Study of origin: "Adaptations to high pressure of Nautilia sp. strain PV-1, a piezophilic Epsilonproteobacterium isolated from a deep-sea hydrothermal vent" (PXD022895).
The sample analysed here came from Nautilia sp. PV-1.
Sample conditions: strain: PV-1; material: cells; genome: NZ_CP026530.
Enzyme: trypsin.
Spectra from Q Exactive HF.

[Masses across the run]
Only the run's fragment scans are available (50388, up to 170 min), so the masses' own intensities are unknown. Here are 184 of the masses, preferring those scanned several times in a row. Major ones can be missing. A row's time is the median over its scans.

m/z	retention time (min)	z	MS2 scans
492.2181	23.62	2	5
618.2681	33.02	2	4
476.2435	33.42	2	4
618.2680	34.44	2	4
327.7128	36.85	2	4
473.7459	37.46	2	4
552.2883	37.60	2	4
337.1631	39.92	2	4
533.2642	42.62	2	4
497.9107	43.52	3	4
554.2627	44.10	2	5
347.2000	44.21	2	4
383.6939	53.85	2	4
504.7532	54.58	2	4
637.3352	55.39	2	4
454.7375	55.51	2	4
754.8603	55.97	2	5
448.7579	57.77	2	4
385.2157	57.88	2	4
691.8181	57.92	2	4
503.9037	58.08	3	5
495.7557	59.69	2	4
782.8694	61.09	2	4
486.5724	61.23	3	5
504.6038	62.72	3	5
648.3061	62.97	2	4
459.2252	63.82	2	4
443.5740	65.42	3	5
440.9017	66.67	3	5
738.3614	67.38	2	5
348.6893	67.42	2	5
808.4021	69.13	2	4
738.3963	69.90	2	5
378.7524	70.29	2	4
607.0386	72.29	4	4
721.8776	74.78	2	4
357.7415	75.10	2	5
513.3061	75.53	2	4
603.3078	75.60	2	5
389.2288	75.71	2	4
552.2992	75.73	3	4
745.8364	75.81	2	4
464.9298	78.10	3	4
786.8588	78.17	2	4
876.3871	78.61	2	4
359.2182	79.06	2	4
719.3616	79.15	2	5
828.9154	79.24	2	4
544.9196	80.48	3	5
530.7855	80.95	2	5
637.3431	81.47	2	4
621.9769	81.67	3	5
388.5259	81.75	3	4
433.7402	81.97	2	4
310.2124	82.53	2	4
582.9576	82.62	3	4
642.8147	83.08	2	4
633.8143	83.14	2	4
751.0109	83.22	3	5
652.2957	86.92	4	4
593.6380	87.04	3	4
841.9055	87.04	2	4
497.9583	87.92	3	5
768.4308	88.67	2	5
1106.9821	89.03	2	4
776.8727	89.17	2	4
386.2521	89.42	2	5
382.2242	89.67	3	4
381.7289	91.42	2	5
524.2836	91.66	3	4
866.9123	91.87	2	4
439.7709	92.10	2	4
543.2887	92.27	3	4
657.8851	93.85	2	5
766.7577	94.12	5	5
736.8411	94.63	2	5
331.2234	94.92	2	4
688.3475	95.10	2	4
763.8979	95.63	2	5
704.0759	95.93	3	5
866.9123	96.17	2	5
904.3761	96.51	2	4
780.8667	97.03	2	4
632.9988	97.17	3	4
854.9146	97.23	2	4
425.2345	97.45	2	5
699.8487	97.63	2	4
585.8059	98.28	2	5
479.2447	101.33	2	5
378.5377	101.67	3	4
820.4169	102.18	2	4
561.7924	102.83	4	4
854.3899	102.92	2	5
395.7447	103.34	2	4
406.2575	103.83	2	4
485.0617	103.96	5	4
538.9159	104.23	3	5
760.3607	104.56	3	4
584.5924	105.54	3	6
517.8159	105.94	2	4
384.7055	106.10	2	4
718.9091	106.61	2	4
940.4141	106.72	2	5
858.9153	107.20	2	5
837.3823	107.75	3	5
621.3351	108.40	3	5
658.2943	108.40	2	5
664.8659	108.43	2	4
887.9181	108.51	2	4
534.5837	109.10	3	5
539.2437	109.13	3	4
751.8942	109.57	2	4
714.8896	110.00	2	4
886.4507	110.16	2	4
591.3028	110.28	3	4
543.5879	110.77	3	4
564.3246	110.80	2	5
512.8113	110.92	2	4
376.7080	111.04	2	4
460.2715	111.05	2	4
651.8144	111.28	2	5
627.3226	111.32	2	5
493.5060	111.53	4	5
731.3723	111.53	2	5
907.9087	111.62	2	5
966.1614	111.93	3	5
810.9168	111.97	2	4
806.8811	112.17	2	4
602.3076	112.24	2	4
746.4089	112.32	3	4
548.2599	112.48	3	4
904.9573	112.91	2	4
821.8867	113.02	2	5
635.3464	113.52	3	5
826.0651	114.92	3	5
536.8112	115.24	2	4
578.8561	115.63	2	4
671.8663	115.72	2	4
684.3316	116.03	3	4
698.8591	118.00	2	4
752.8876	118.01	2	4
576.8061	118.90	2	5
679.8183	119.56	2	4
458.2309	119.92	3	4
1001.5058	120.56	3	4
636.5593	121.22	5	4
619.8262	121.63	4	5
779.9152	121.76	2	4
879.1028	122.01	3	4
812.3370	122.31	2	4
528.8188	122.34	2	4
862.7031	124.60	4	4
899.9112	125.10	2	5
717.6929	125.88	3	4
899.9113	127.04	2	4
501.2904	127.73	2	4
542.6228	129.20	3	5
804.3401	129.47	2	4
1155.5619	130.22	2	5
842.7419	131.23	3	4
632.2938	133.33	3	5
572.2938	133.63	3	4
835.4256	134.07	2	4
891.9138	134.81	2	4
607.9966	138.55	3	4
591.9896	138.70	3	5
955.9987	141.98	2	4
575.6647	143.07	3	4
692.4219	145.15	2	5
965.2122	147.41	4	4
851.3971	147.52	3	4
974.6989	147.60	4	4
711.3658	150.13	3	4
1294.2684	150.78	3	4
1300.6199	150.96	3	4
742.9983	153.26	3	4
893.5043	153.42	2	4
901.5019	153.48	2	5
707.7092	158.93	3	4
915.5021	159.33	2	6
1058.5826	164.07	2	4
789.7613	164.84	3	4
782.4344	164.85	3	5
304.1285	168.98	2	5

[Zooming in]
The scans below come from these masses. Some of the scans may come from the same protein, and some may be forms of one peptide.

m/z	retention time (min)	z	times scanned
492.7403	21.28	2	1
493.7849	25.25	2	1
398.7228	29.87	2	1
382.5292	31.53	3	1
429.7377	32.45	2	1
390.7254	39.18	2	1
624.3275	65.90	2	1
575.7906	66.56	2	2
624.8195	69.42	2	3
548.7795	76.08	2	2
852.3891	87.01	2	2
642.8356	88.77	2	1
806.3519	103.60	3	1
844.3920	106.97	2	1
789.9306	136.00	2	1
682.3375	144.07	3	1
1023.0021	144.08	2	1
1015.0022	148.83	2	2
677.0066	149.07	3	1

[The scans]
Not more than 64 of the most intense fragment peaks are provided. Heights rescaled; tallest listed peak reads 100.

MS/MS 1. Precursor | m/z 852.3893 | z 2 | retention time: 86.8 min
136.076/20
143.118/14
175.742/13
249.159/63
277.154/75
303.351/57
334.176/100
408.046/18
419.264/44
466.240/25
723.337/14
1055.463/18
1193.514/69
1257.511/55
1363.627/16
Peaks accounted for: 466.240: y4, 723.337: y6, 1055.463: y9, 1257.511: y11, 277.154: b2, 334.176: b3, 1193.514: y11-CH4SO, 1363.627: y13-CH4SO, 249.159: a2, 136.076: imm Y
Proposed peptide: YLGISDANM[+15.9949]QEGSFR [90%]
Source protein: Aspartyl/glutamyl-tRNA(Asn/Gln) amidotransferase subunit B (gatB, B9LA32, Nautilia profundicola)

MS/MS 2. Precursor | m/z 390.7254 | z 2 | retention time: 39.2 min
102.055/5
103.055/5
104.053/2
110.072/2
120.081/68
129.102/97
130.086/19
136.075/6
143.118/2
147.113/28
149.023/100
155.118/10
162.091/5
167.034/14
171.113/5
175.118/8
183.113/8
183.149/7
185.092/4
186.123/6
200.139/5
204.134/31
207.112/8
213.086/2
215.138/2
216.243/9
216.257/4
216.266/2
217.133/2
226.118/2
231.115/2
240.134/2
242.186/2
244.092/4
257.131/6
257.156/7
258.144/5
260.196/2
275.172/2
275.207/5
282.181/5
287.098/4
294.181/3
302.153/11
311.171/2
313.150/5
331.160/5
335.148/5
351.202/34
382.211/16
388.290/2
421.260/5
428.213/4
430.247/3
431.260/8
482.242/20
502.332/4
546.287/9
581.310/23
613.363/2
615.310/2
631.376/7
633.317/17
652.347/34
Peaks accounted for: 147.113: y1, 204.134: y2, 351.202: y3, 482.242: y4, 581.310: y5, 652.347: y6, 200.139: b2, 430.247: b4, 129.102: y1-H2O, 130.086: y1-NH3, 186.123: y2-H2O, 183.113: b2-NH3, 282.181: b3-NH3, 207.112: b4-NH3 2+, 382.211: precursor-NH3 2+, 143.118: internal AV-CO, 171.113: internal AV, 231.115: internal VM, 302.153: internal AVM, 104.053: imm M, 120.081: imm F
Proposed peptide: KAVMFGK [99%]
Source protein: Aspartyl/glutamyl-tRNA(Asn/Gln) amidotransferase subunit B (gatB, B9LA32, Nautilia profundicola)

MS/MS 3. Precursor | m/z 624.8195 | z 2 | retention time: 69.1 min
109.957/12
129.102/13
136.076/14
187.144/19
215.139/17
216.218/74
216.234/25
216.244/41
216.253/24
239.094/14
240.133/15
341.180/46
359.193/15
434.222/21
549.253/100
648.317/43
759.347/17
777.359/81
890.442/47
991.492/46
Peaks accounted for: 434.222: y4, 549.253: y5, 648.317: y6, 777.359: y7, 890.442: y8, 991.492: y9, 359.193: b4, 129.102: y1-H2O, 759.347: y7-H2O, 240.133: b3-H2O, 341.180: b4-H2O, 187.144: internal LT-CO, 215.139: internal LT
Proposed peptide: GSLTIEVN[+0.9840]GETK [99%]
Source protein: Aspartyl/glutamyl-tRNA(Asn/Gln) amidotransferase subunit B (gatB, B9LA32, Nautilia profundicola)

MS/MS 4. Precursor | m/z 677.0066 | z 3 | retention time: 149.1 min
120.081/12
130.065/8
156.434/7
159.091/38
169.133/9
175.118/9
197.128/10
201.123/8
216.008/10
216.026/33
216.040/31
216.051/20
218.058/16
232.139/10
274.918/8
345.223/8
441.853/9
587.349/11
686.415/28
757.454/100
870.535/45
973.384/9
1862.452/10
Peaks accounted for: 175.118: y1, 232.139: y2, 345.223: y3, 587.349: y5, 686.415: y6, 757.454: y7, 870.535: y8, 218.058: b2, 973.384: b9, 169.133: internal PV-CO, 197.128: internal PV, 159.091: imm W
Proposed peptide: GC[+57.0215]EPVMANNWLAVELLGR [99%]
Source protein: Aspartyl/glutamyl-tRNA(Asn/Gln) amidotransferase subunit B (gatB, B9LA32, Nautilia profundicola)

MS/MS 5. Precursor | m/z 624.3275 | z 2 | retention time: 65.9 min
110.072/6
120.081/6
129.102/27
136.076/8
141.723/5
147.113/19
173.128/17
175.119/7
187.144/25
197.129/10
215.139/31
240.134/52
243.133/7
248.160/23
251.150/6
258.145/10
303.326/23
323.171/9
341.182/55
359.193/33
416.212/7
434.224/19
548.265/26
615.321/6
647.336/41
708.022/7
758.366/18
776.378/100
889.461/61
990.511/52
Relative to scan 3, this peptide measures about 0.98 Da lighter. Shared peaks include that scan's b4 and y4. Moved by the same mass: scan 3's y5 to 548.265, y6 to 647.336, y7 to 776.378, y8 to 889.461, y9 to 990.511.
Peaks accounted for: 147.113: y1, 248.160: y2, 434.224: y4, 548.265: y5, 647.336: y6, 776.378: y7, 889.461: y8, 990.511: y9, 258.145: b3, 359.193: b4, 129.102: y1-H2O, 416.212: y4-H2O, 758.366: y7-H2O, 240.134: b3-H2O, 341.182: b4-H2O, 615.321: precursor-H2O 2+, 187.144: internal LT-CO, 197.129: internal LT-H2O, 215.139: internal LT, 243.133: internal IE
Proposed peptide: GSLTIEVNGETK [99%]
Source protein: Aspartyl/glutamyl-tRNA(Asn/Gln) amidotransferase subunit B (gatB, B9LA32, Nautilia profundicola)

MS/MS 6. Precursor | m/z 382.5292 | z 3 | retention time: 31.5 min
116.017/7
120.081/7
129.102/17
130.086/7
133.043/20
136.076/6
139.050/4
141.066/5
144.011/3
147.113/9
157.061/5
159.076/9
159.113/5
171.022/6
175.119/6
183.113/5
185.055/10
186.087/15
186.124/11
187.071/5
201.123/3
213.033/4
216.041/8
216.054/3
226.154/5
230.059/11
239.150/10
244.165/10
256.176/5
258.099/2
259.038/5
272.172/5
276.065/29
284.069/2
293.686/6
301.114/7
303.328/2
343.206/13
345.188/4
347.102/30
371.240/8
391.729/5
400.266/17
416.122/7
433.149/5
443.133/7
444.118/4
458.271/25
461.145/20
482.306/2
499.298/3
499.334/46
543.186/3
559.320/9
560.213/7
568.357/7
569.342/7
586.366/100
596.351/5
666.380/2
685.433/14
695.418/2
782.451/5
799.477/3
Peaks accounted for: 147.113: y1, 244.165: y2, 400.266: y3, 499.334: y4, 586.366: y5, 293.686: y5 2+, 685.433: y6, 799.477: y7, 276.065: b2, 347.102: b3, 461.145: b4, 560.213: b5, 129.102: y1-H2O, 130.086: y1-NH3, 226.154: y2-H2O, 482.306: y4-NH3, 568.357: y5-H2O, 569.342: y5-NH3, 782.451: y7-NH3, 391.729: y7-NH3 2+, 443.133: b4-H2O, 444.118: b4-NH3, 543.186: b5-NH3, 133.043: a1, 433.149: a4, 159.076: internal DA-CO, 186.087: internal AN, 187.071: internal DA, 256.176: internal VR, 301.114: internal DAN, 343.206: internal SVR
Proposed peptide: C[+57.0215]DANVSVRPK [99%]
Source protein: Aspartyl/glutamyl-tRNA(Asn/Gln) amidotransferase subunit B (gatB, B9LA32, Nautilia profundicola)

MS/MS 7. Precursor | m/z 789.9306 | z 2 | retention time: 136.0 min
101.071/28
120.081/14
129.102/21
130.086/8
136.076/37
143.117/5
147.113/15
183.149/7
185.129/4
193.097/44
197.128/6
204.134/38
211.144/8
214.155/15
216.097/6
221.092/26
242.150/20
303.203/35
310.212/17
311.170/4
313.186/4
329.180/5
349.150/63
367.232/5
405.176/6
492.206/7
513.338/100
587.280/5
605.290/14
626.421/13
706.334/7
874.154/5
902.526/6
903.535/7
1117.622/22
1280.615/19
Peaks accounted for: 147.113: y1, 204.134: y2, 303.203: y3, 513.338: y5, 626.421: y6, 902.526: y8, 1117.622: y10, 221.092: b2, 349.150: b3, 129.102: y1-H2O, 130.086: y1-NH3, 193.097: a2, 183.149: internal IP-CO, 211.144: internal IP, 214.155: internal QI-CO, 216.097: internal SQ, 242.150: internal QI, 310.212: internal PIV, 311.170: internal QIS-H2O, 329.180: internal QIS, 367.232: internal PIVG, 405.176: internal QFE, 492.206: internal SQFE, 101.071: imm Q, 120.081: imm F, 136.076: imm Y, 903.535: y8 13C
Proposed peptide: GYQISQFEIPIVGK [99%]
Source protein: Aspartyl/glutamyl-tRNA(Asn/Gln) amidotransferase subunit B (gatB, B9LA32, Nautilia profundicola)

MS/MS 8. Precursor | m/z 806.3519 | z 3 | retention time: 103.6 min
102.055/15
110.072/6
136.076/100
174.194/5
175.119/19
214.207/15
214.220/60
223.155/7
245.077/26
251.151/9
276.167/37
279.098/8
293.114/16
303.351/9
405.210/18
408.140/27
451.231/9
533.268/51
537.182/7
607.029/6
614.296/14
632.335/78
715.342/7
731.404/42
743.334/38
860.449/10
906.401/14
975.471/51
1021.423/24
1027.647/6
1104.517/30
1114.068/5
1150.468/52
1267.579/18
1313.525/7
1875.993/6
Peaks accounted for: 175.119: y1, 276.167: y2, 405.210: y3, 533.268: y4, 632.335: y5, 731.404: y6, 860.449: y7, 975.471: y8, 1104.517: y9, 1267.579: y10, 251.151: b2, 451.231: b4, 614.296: b5, 743.334: b6, 906.401: b7, 1021.423: b8, 1150.468: b9, 1313.525: b10, 223.155: a2, 715.342: a6, 245.077: internal DE, 279.098: internal YD, 293.114: internal YE, 408.140: internal EYD, 537.182: internal EYDE, 102.055: imm E, 110.072: imm H, 136.076: imm Y
Proposed peptide: HIEAYEYDEYEDEVVQETR [99%]
Source protein: Aspartyl/glutamyl-tRNA(Asn/Gln) amidotransferase subunit B (gatB, B9LA32, Nautilia profundicola)

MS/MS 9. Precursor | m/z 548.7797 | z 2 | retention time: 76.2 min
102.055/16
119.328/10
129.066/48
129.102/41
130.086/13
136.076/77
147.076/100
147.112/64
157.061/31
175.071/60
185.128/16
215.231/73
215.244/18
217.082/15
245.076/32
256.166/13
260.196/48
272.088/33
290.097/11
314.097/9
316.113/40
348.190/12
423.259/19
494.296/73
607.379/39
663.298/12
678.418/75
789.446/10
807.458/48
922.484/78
Peaks accounted for: 147.112: y1, 260.196: y2, 423.259: y3, 494.296: y4, 607.379: y5, 678.418: y6, 807.458: y7, 922.484: y8, 175.071: b2, 290.097: b3, 129.102: y1-H2O, 130.086: y1-NH3, 789.446: y7-H2O, 157.061: b2-H2O, 272.088: b3-H2O, 147.076: a2, 185.128: internal AI, 217.082: internal DE-CO, 245.076: internal DE, 256.166: internal AIA, 316.113: internal DEA, 348.190: internal IAY, 102.055: imm E, 136.076: imm Y
Proposed peptide: SSDEAIAYLK [99%]
Source protein: Aspartyl/glutamyl-tRNA(Asn/Gln) amidotransferase subunit B (gatB, B9LA32, Nautilia profundicola)

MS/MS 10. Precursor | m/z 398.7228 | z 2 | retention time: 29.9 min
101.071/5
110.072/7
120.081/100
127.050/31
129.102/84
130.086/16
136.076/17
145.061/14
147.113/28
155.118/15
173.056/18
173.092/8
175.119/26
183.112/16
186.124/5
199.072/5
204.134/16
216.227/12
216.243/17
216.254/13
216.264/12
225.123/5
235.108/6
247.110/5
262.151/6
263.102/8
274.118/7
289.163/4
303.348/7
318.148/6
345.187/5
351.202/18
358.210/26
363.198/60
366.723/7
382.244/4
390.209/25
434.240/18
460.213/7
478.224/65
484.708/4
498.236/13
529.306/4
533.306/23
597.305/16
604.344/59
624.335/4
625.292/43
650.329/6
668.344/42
Relative to scan 2, the neutral mass is about 15.99 Da heavier. Recurring here: that scan's y1, y2 and y3. Shifted by that mass: that scan's y4 to 498.236, y5 to 597.305, y6 to 668.344.
Peaks accounted for: 147.113: y1, 204.134: y2, 351.202: y3, 498.236: y4, 597.305: y5, 668.344: y6, 650.329: b6, 129.102: y1-H2O, 130.086: y1-NH3, 186.124: y2-H2O, 434.240: y4-CH4SO, 533.306: y5-CH4SO, 604.344: y6-CH4SO, 183.112: b2-NH3, 382.244: b4-CH4SO, 366.723: precursor-CH4SO 2+, 390.209: precursor-NH3 2+, 318.148: internal AVM[+15.9949], 120.081: imm F
Proposed peptide: KAVM[+15.9949]FGK [99%]
Source protein: Aspartyl/glutamyl-tRNA(Asn/Gln) amidotransferase subunit B (gatB, B9LA32, Nautilia profundicola)

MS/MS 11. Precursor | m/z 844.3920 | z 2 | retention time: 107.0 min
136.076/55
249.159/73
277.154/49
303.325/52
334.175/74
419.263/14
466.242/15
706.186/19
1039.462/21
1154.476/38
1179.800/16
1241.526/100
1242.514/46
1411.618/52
Against scan 1, this peptide measures about 15.99 Da lighter. Shared peaks include scan 1's b2, b3 and y4. Shifted by that mass: that scan's y9 to 1039.462, y11 to 1241.526.
Peaks accounted for: 466.242: y4, 1039.462: y9, 1154.476: y10, 1241.526: y11, 1411.618: y13, 277.154: b2, 334.175: b3, 249.159: a2, 136.076: imm Y
Proposed peptide: YLGISDANMQEGSFR [90%]
Source protein: Aspartyl/glutamyl-tRNA(Asn/Gln) amidotransferase subunit B (gatB, B9LA32, Nautilia profundicola)

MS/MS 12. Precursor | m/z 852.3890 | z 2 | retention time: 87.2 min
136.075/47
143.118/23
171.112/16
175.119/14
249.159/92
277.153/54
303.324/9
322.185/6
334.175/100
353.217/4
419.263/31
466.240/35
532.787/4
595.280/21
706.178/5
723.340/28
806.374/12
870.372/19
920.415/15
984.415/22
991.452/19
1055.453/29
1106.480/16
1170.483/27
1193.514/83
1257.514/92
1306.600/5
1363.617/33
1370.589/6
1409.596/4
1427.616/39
Same precursor as scan 1 and at about the same time. The peaks in common include scan 1's b2, b3, y4, y6, y9 and y11.
Peaks accounted for: 175.119: y1, 322.185: y2, 466.240: y4, 595.280: y5, 723.340: y6, 870.372: y7, 984.415: y8, 1055.453: y9, 1170.483: y10, 1257.514: y11, 1370.589: y12, 1427.616: y13, 277.153: b2, 334.175: b3, 806.374: y7-CH4SO, 920.415: y8-CH4SO, 991.452: y9-CH4SO, 1106.480: y10-CH4SO, 1193.514: y11-CH4SO, 1306.600: y12-CH4SO, 1363.617: y13-CH4SO, 1409.596: y13-H2O, 249.159: a2, 143.118: internal LG-CO, 171.112: internal LG, 136.075: imm Y
Proposed peptide: YLGISDANM[+15.9949]QEGSFR [99%]
Source protein: Aspartyl/glutamyl-tRNA(Asn/Gln) amidotransferase subunit B (gatB, B9LA32, Nautilia profundicola)

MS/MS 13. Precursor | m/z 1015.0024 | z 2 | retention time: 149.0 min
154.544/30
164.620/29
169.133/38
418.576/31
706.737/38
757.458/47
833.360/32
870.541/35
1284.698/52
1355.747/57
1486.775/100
Peaks accounted for: 757.458: y7, 870.541: y8, 1284.698: y11, 1355.747: y12, 1486.775: y13
Proposed peptide: GC[+57.0215]EPVMANNWLAVELLGR [90%]
Source protein: Aspartyl/glutamyl-tRNA(Asn/Gln) amidotransferase subunit B (gatB, B9LA32, Nautilia profundicola)

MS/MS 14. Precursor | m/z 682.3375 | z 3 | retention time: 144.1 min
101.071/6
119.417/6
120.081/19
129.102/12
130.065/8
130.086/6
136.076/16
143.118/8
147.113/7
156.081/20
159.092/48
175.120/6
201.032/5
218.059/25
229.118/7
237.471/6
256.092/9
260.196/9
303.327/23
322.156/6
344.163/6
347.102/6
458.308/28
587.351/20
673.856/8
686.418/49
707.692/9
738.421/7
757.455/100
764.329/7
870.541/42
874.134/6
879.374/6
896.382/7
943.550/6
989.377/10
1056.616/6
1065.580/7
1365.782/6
Against scan 4, this peptide measures about 15.99 Da heavier. Recurring here: that scan's b2, y1, y5, y6, y7 and y8. Shifted by that mass: scan 4's b9 to 989.377.
Peaks accounted for: 175.120: y1, 458.308: y4, 587.351: y5, 686.418: y6, 757.455: y7, 870.541: y8, 1056.616: y9, 218.059: b2, 347.102: b3, 989.377: b9, 229.118: internal VE, 344.163: internal PVM[+15.9949], 159.092: imm W
Proposed peptide: GC[+57.0215]EPVM[+15.9949]ANNWLAVELLGR [99%]
Source protein: Aspartyl/glutamyl-tRNA(Asn/Gln) amidotransferase subunit B (gatB, B9LA32, Nautilia profundicola)

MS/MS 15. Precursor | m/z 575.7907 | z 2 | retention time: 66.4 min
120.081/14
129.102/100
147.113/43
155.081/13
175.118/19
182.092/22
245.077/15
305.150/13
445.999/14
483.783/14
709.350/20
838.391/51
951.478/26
Peaks accounted for: 175.118: y1, 709.350: y5, 838.391: y6, 951.478: y7, 182.092: b2-H2O
Proposed peptide: QAIEYEIER [99%]
Source protein: Aspartyl/glutamyl-tRNA(Asn/Gln) amidotransferase subunit B (gatB, B9LA32, Nautilia profundicola)

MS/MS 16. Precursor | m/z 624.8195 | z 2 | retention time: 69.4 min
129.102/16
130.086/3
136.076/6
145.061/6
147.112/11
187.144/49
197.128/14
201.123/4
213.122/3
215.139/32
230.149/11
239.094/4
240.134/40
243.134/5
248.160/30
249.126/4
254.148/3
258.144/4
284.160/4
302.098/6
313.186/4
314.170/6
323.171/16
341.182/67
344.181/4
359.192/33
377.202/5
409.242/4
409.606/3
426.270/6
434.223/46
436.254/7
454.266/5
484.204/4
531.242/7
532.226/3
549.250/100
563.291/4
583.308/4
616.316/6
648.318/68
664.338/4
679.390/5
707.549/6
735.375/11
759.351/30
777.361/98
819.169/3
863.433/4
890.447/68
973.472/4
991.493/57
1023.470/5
The same precursor as scan 3 and at about the same time. The peaks in common include that scan's b4, y4, y5, y6, y7, y8 and y9.
Peaks accounted for: 147.112: y1, 248.160: y2, 377.202: y3, 434.223: y4, 549.250: y5, 648.318: y6, 777.361: y7, 890.447: y8, 991.493: y9, 145.061: b2, 258.144: b3, 359.192: b4, 129.102: y1-H2O, 130.086: y1-NH3, 531.242: y5-H2O, 532.226: y5-NH3, 759.351: y7-H2O, 240.134: b3-H2O, 341.182: b4-H2O, 454.266: b5-H2O, 583.308: b6-H2O, 230.149: a3, 187.144: internal LT-CO, 197.128: internal LT-H2O, 201.123: internal SL, 215.139: internal LT, 243.134: internal IE, 302.098: internal N[+0.9840]GE, 344.181: internal TIE
Proposed peptide: GSLTIEVN[+0.9840]GETK [99%]
Source protein: Aspartyl/glutamyl-tRNA(Asn/Gln) amidotransferase subunit B (gatB, B9LA32, Nautilia profundicola)

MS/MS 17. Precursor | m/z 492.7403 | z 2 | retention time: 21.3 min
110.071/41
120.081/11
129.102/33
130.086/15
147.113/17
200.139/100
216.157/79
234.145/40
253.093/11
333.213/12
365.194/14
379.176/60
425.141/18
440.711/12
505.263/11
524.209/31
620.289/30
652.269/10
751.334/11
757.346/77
Peaks accounted for: 147.113: y1, 234.145: y2, 333.213: y3, 505.263: y5, 620.289: y6, 757.346: y7, 379.176: y7 2+, 365.194: b3, 652.269: b6, 751.334: b7, 129.102: y1-H2O, 130.086: y1-NH3, 200.139: a2, 253.093: internal HD, 425.141: internal HDGD, 110.071: imm H
Proposed peptide: NIHDGDVSK [99%]
Source protein: Aspartyl/glutamyl-tRNA(Asn/Gln) amidotransferase subunit B (gatB, B9LA32, Nautilia profundicola)

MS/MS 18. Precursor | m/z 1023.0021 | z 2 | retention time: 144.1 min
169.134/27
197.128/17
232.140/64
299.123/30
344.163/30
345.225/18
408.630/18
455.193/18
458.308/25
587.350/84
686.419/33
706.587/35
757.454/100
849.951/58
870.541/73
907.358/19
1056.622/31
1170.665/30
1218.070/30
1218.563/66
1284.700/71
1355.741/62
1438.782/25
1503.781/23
Same neutral mass as scan 14, at another charge and at about the same time. The peaks in common include scan 14's y4, y5, y6, y7, y8 and y9.
Peaks accounted for: 232.140: y2, 345.225: y3, 458.308: y4, 587.350: y5, 686.419: y6, 757.454: y7, 870.541: y8, 1056.622: y9, 1170.665: y10, 1284.700: y11, 1355.741: y12, 849.951: y15 2+, 1438.782: y13-CH4SO, 169.134: internal PV-CO, 197.128: internal PV, 344.163: internal PVM[+15.9949]
Proposed peptide: GC[+57.0215]EPVM[+15.9949]ANNWLAVELLGR [99%]
Source protein: Aspartyl/glutamyl-tRNA(Asn/Gln) amidotransferase subunit B (gatB, B9LA32, Nautilia profundicola)

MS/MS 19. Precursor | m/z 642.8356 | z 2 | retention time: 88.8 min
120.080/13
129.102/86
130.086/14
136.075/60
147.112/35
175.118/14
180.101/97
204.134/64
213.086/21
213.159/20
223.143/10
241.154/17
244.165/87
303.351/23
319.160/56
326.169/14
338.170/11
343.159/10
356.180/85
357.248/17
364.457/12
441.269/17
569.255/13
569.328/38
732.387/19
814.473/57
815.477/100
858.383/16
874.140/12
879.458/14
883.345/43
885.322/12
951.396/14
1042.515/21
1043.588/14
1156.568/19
Peaks accounted for: 147.112: y1, 244.165: y2, 357.248: y3, 569.328: y5, 732.387: y6, 879.458: y7, 1042.515: y8, 1156.568: y9, 129.102: y1-H2O, 130.086: y1-NH3, 326.169: internal PDL, 120.080: imm F, 136.075: imm Y
Proposed peptide: KNYFYPDLPK [99%]
Source protein: Aspartyl/glutamyl-tRNA(Asn/Gln) amidotransferase subunit B (gatB, B9LA32, Nautilia profundicola)

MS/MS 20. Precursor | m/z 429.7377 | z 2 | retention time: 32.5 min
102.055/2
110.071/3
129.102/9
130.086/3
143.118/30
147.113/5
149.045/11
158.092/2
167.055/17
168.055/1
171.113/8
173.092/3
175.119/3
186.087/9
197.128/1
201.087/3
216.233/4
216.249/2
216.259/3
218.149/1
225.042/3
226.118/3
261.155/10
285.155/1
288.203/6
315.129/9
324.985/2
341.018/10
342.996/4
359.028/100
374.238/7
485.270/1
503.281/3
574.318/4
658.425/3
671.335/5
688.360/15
Peaks accounted for: 147.113: y1, 261.155: y2, 374.238: y3, 503.281: y4, 574.318: y5, 688.360: y6, 171.113: b2, 285.155: b3, 129.102: y1-H2O, 130.086: y1-NH3, 485.270: y4-H2O, 671.335: y6-NH3, 143.118: a2, 315.129: internal NAE, 102.055: imm E
Proposed peptide: AVNAEINK [99%]
Source protein: Aspartyl/glutamyl-tRNA(Asn/Gln) amidotransferase subunit B (gatB, B9LA32, Nautilia profundicola)

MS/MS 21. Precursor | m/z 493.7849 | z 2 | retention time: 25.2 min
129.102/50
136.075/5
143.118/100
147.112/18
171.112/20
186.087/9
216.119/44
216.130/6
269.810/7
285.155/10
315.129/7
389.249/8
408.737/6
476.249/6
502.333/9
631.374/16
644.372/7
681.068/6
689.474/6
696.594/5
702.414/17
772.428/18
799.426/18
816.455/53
Relative to scan 20, this peptide measures about 128.09 Da heavier. Recurring here: scan 20's b2, b3 and y1. Shifted by that mass: that scan's y2 to 389.249 (y3 here), y3 to 502.333 (y4 here), y4 to 631.374 (y5 here), y5 to 702.414 (y6 here), y6 to 816.455 (y7 here).
Peaks accounted for: 147.112: y1, 389.249: y3, 502.333: y4, 631.374: y5, 702.414: y6, 816.455: y7, 171.112: b2, 285.155: b3, 129.102: y1-H2O, 799.426: y7-NH3, 143.118: a2, 186.087: internal NA, 315.129: internal NAE
Proposed peptide: AVNAEINKK [99%]
Source protein: Aspartyl/glutamyl-tRNA(Asn/Gln) amidotransferase subunit B (gatB, B9LA32, Nautilia profundicola)

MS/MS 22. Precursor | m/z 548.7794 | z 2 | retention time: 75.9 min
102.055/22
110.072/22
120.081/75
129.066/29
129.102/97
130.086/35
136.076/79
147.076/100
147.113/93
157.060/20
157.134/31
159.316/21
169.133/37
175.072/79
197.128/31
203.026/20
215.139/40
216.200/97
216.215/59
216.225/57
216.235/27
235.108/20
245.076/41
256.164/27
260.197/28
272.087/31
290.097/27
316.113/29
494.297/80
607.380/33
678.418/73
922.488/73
The same precursor as scan 9 and at about the same time. Shared peaks include that scan's b2, b3, y1, y2, y4, y5, y6 and y8.
Peaks accounted for: 147.113: y1, 260.197: y2, 494.297: y4, 607.380: y5, 678.418: y6, 922.488: y8, 175.072: b2, 290.097: b3, 129.102: y1-H2O, 130.086: y1-NH3, 157.060: b2-H2O, 272.087: b3-H2O, 147.076: a2, 235.108: internal AY, 245.076: internal DE, 256.164: internal AIA, 316.113: internal DEA, 102.055: imm E, 136.076: imm Y
Proposed peptide: SSDEAIAYLK [99%]
Source protein: Aspartyl/glutamyl-tRNA(Asn/Gln) amidotransferase subunit B (gatB, B9LA32, Nautilia profundicola)

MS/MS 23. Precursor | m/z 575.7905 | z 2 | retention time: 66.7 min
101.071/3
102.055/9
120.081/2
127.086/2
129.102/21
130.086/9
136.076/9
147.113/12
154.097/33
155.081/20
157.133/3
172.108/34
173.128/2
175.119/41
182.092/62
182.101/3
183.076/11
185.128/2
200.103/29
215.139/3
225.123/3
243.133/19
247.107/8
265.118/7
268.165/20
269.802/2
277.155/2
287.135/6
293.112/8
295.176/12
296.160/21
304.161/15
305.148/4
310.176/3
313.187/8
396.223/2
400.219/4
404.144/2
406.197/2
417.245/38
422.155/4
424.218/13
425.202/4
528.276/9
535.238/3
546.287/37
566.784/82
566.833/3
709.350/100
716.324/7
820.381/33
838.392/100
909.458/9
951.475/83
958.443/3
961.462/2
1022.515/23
Same precursor as scan 15 and at about the same time. Shared peaks include scan 15's y1, y5, y6 and y7.
Peaks accounted for: 175.119: y1, 304.161: y2, 417.245: y3, 546.287: y4, 709.350: y5, 838.392: y6, 951.475: y7, 1022.515: y8, 200.103: b2, 313.187: b3, 287.135: y2-NH3, 400.219: y3-NH3, 528.276: y4-H2O, 820.381: y6-H2O, 182.092: b2-H2O, 183.076: b2-NH3, 295.176: b3-H2O, 296.160: b3-NH3, 424.218: b4-H2O, 425.202: b4-NH3, 716.324: b6-H2O, 958.443: b8-H2O, 101.071: a1, 172.108: a2, 566.784: precursor-H2O 2+, 157.133: internal AI-CO, 185.128: internal AI, 215.139: internal IE-CO, 225.123: internal IE-H2O, 243.133: internal IE, 265.118: internal EY-CO, 293.112: internal EY, 404.144: internal EYE-H2O, 406.197: internal IEY, 422.155: internal EYE, 535.238: internal IEYE, 102.055: imm E, 136.076: imm Y
Proposed peptide: QAIEYEIER [99%]
Source protein: Aspartyl/glutamyl-tRNA(Asn/Gln) amidotransferase subunit B (gatB, B9LA32, Nautilia profundicola)

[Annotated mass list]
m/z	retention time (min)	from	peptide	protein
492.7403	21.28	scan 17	NIHDGDVSK	gatB
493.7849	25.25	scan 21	AVNAEINKK	gatB
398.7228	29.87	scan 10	KAVM[+15.9949]FGK	gatB
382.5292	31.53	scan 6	C[+57.0215]DANVSVRPK	gatB
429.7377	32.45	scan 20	AVNAEINK	gatB
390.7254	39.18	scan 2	KAVMFGK	gatB
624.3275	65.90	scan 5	GSLTIEVNGETK	gatB
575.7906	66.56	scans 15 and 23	QAIEYEIER	gatB
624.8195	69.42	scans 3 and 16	GSLTIEVN[+0.9840]GETK	gatB
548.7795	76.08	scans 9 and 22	SSDEAIAYLK	gatB
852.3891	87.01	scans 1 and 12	YLGISDANM[+15.9949]QEGSFR	gatB
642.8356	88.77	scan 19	KNYFYPDLPK	gatB
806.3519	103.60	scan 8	HIEAYEYDEYEDEVVQETR	gatB
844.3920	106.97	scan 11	YLGISDANMQEGSFR	gatB
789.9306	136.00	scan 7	GYQISQFEIPIVGK	gatB
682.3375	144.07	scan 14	GC[+57.0215]EPVM[+15.9949]ANNWLAVELLGR	gatB
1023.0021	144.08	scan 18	GC[+57.0215]EPVM[+15.9949]ANNWLAVELLGR	gatB
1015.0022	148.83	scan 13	GC[+57.0215]EPVMANNWLAVELLGR	gatB
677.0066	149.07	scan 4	GC[+57.0215]EPVMANNWLAVELLGR	gatB

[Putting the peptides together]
- Scans 1, 2, 3, 4, 5, 6, 7, 8, 9, 10, 11, 12, 13, 14, 15, 16, 17, 18, 19, 20, 21, 22 and 23: 13 peptides of Aspartyl/glutamyl-tRNA(Asn/Gln) amidotransferase subunit B (gatB, B9LA32, Nautilia profundicola). These scans cover residues 59-74, 80-115, 131-139, 160-169, 177-201, 223-250 and 335-352 of its 474 residues.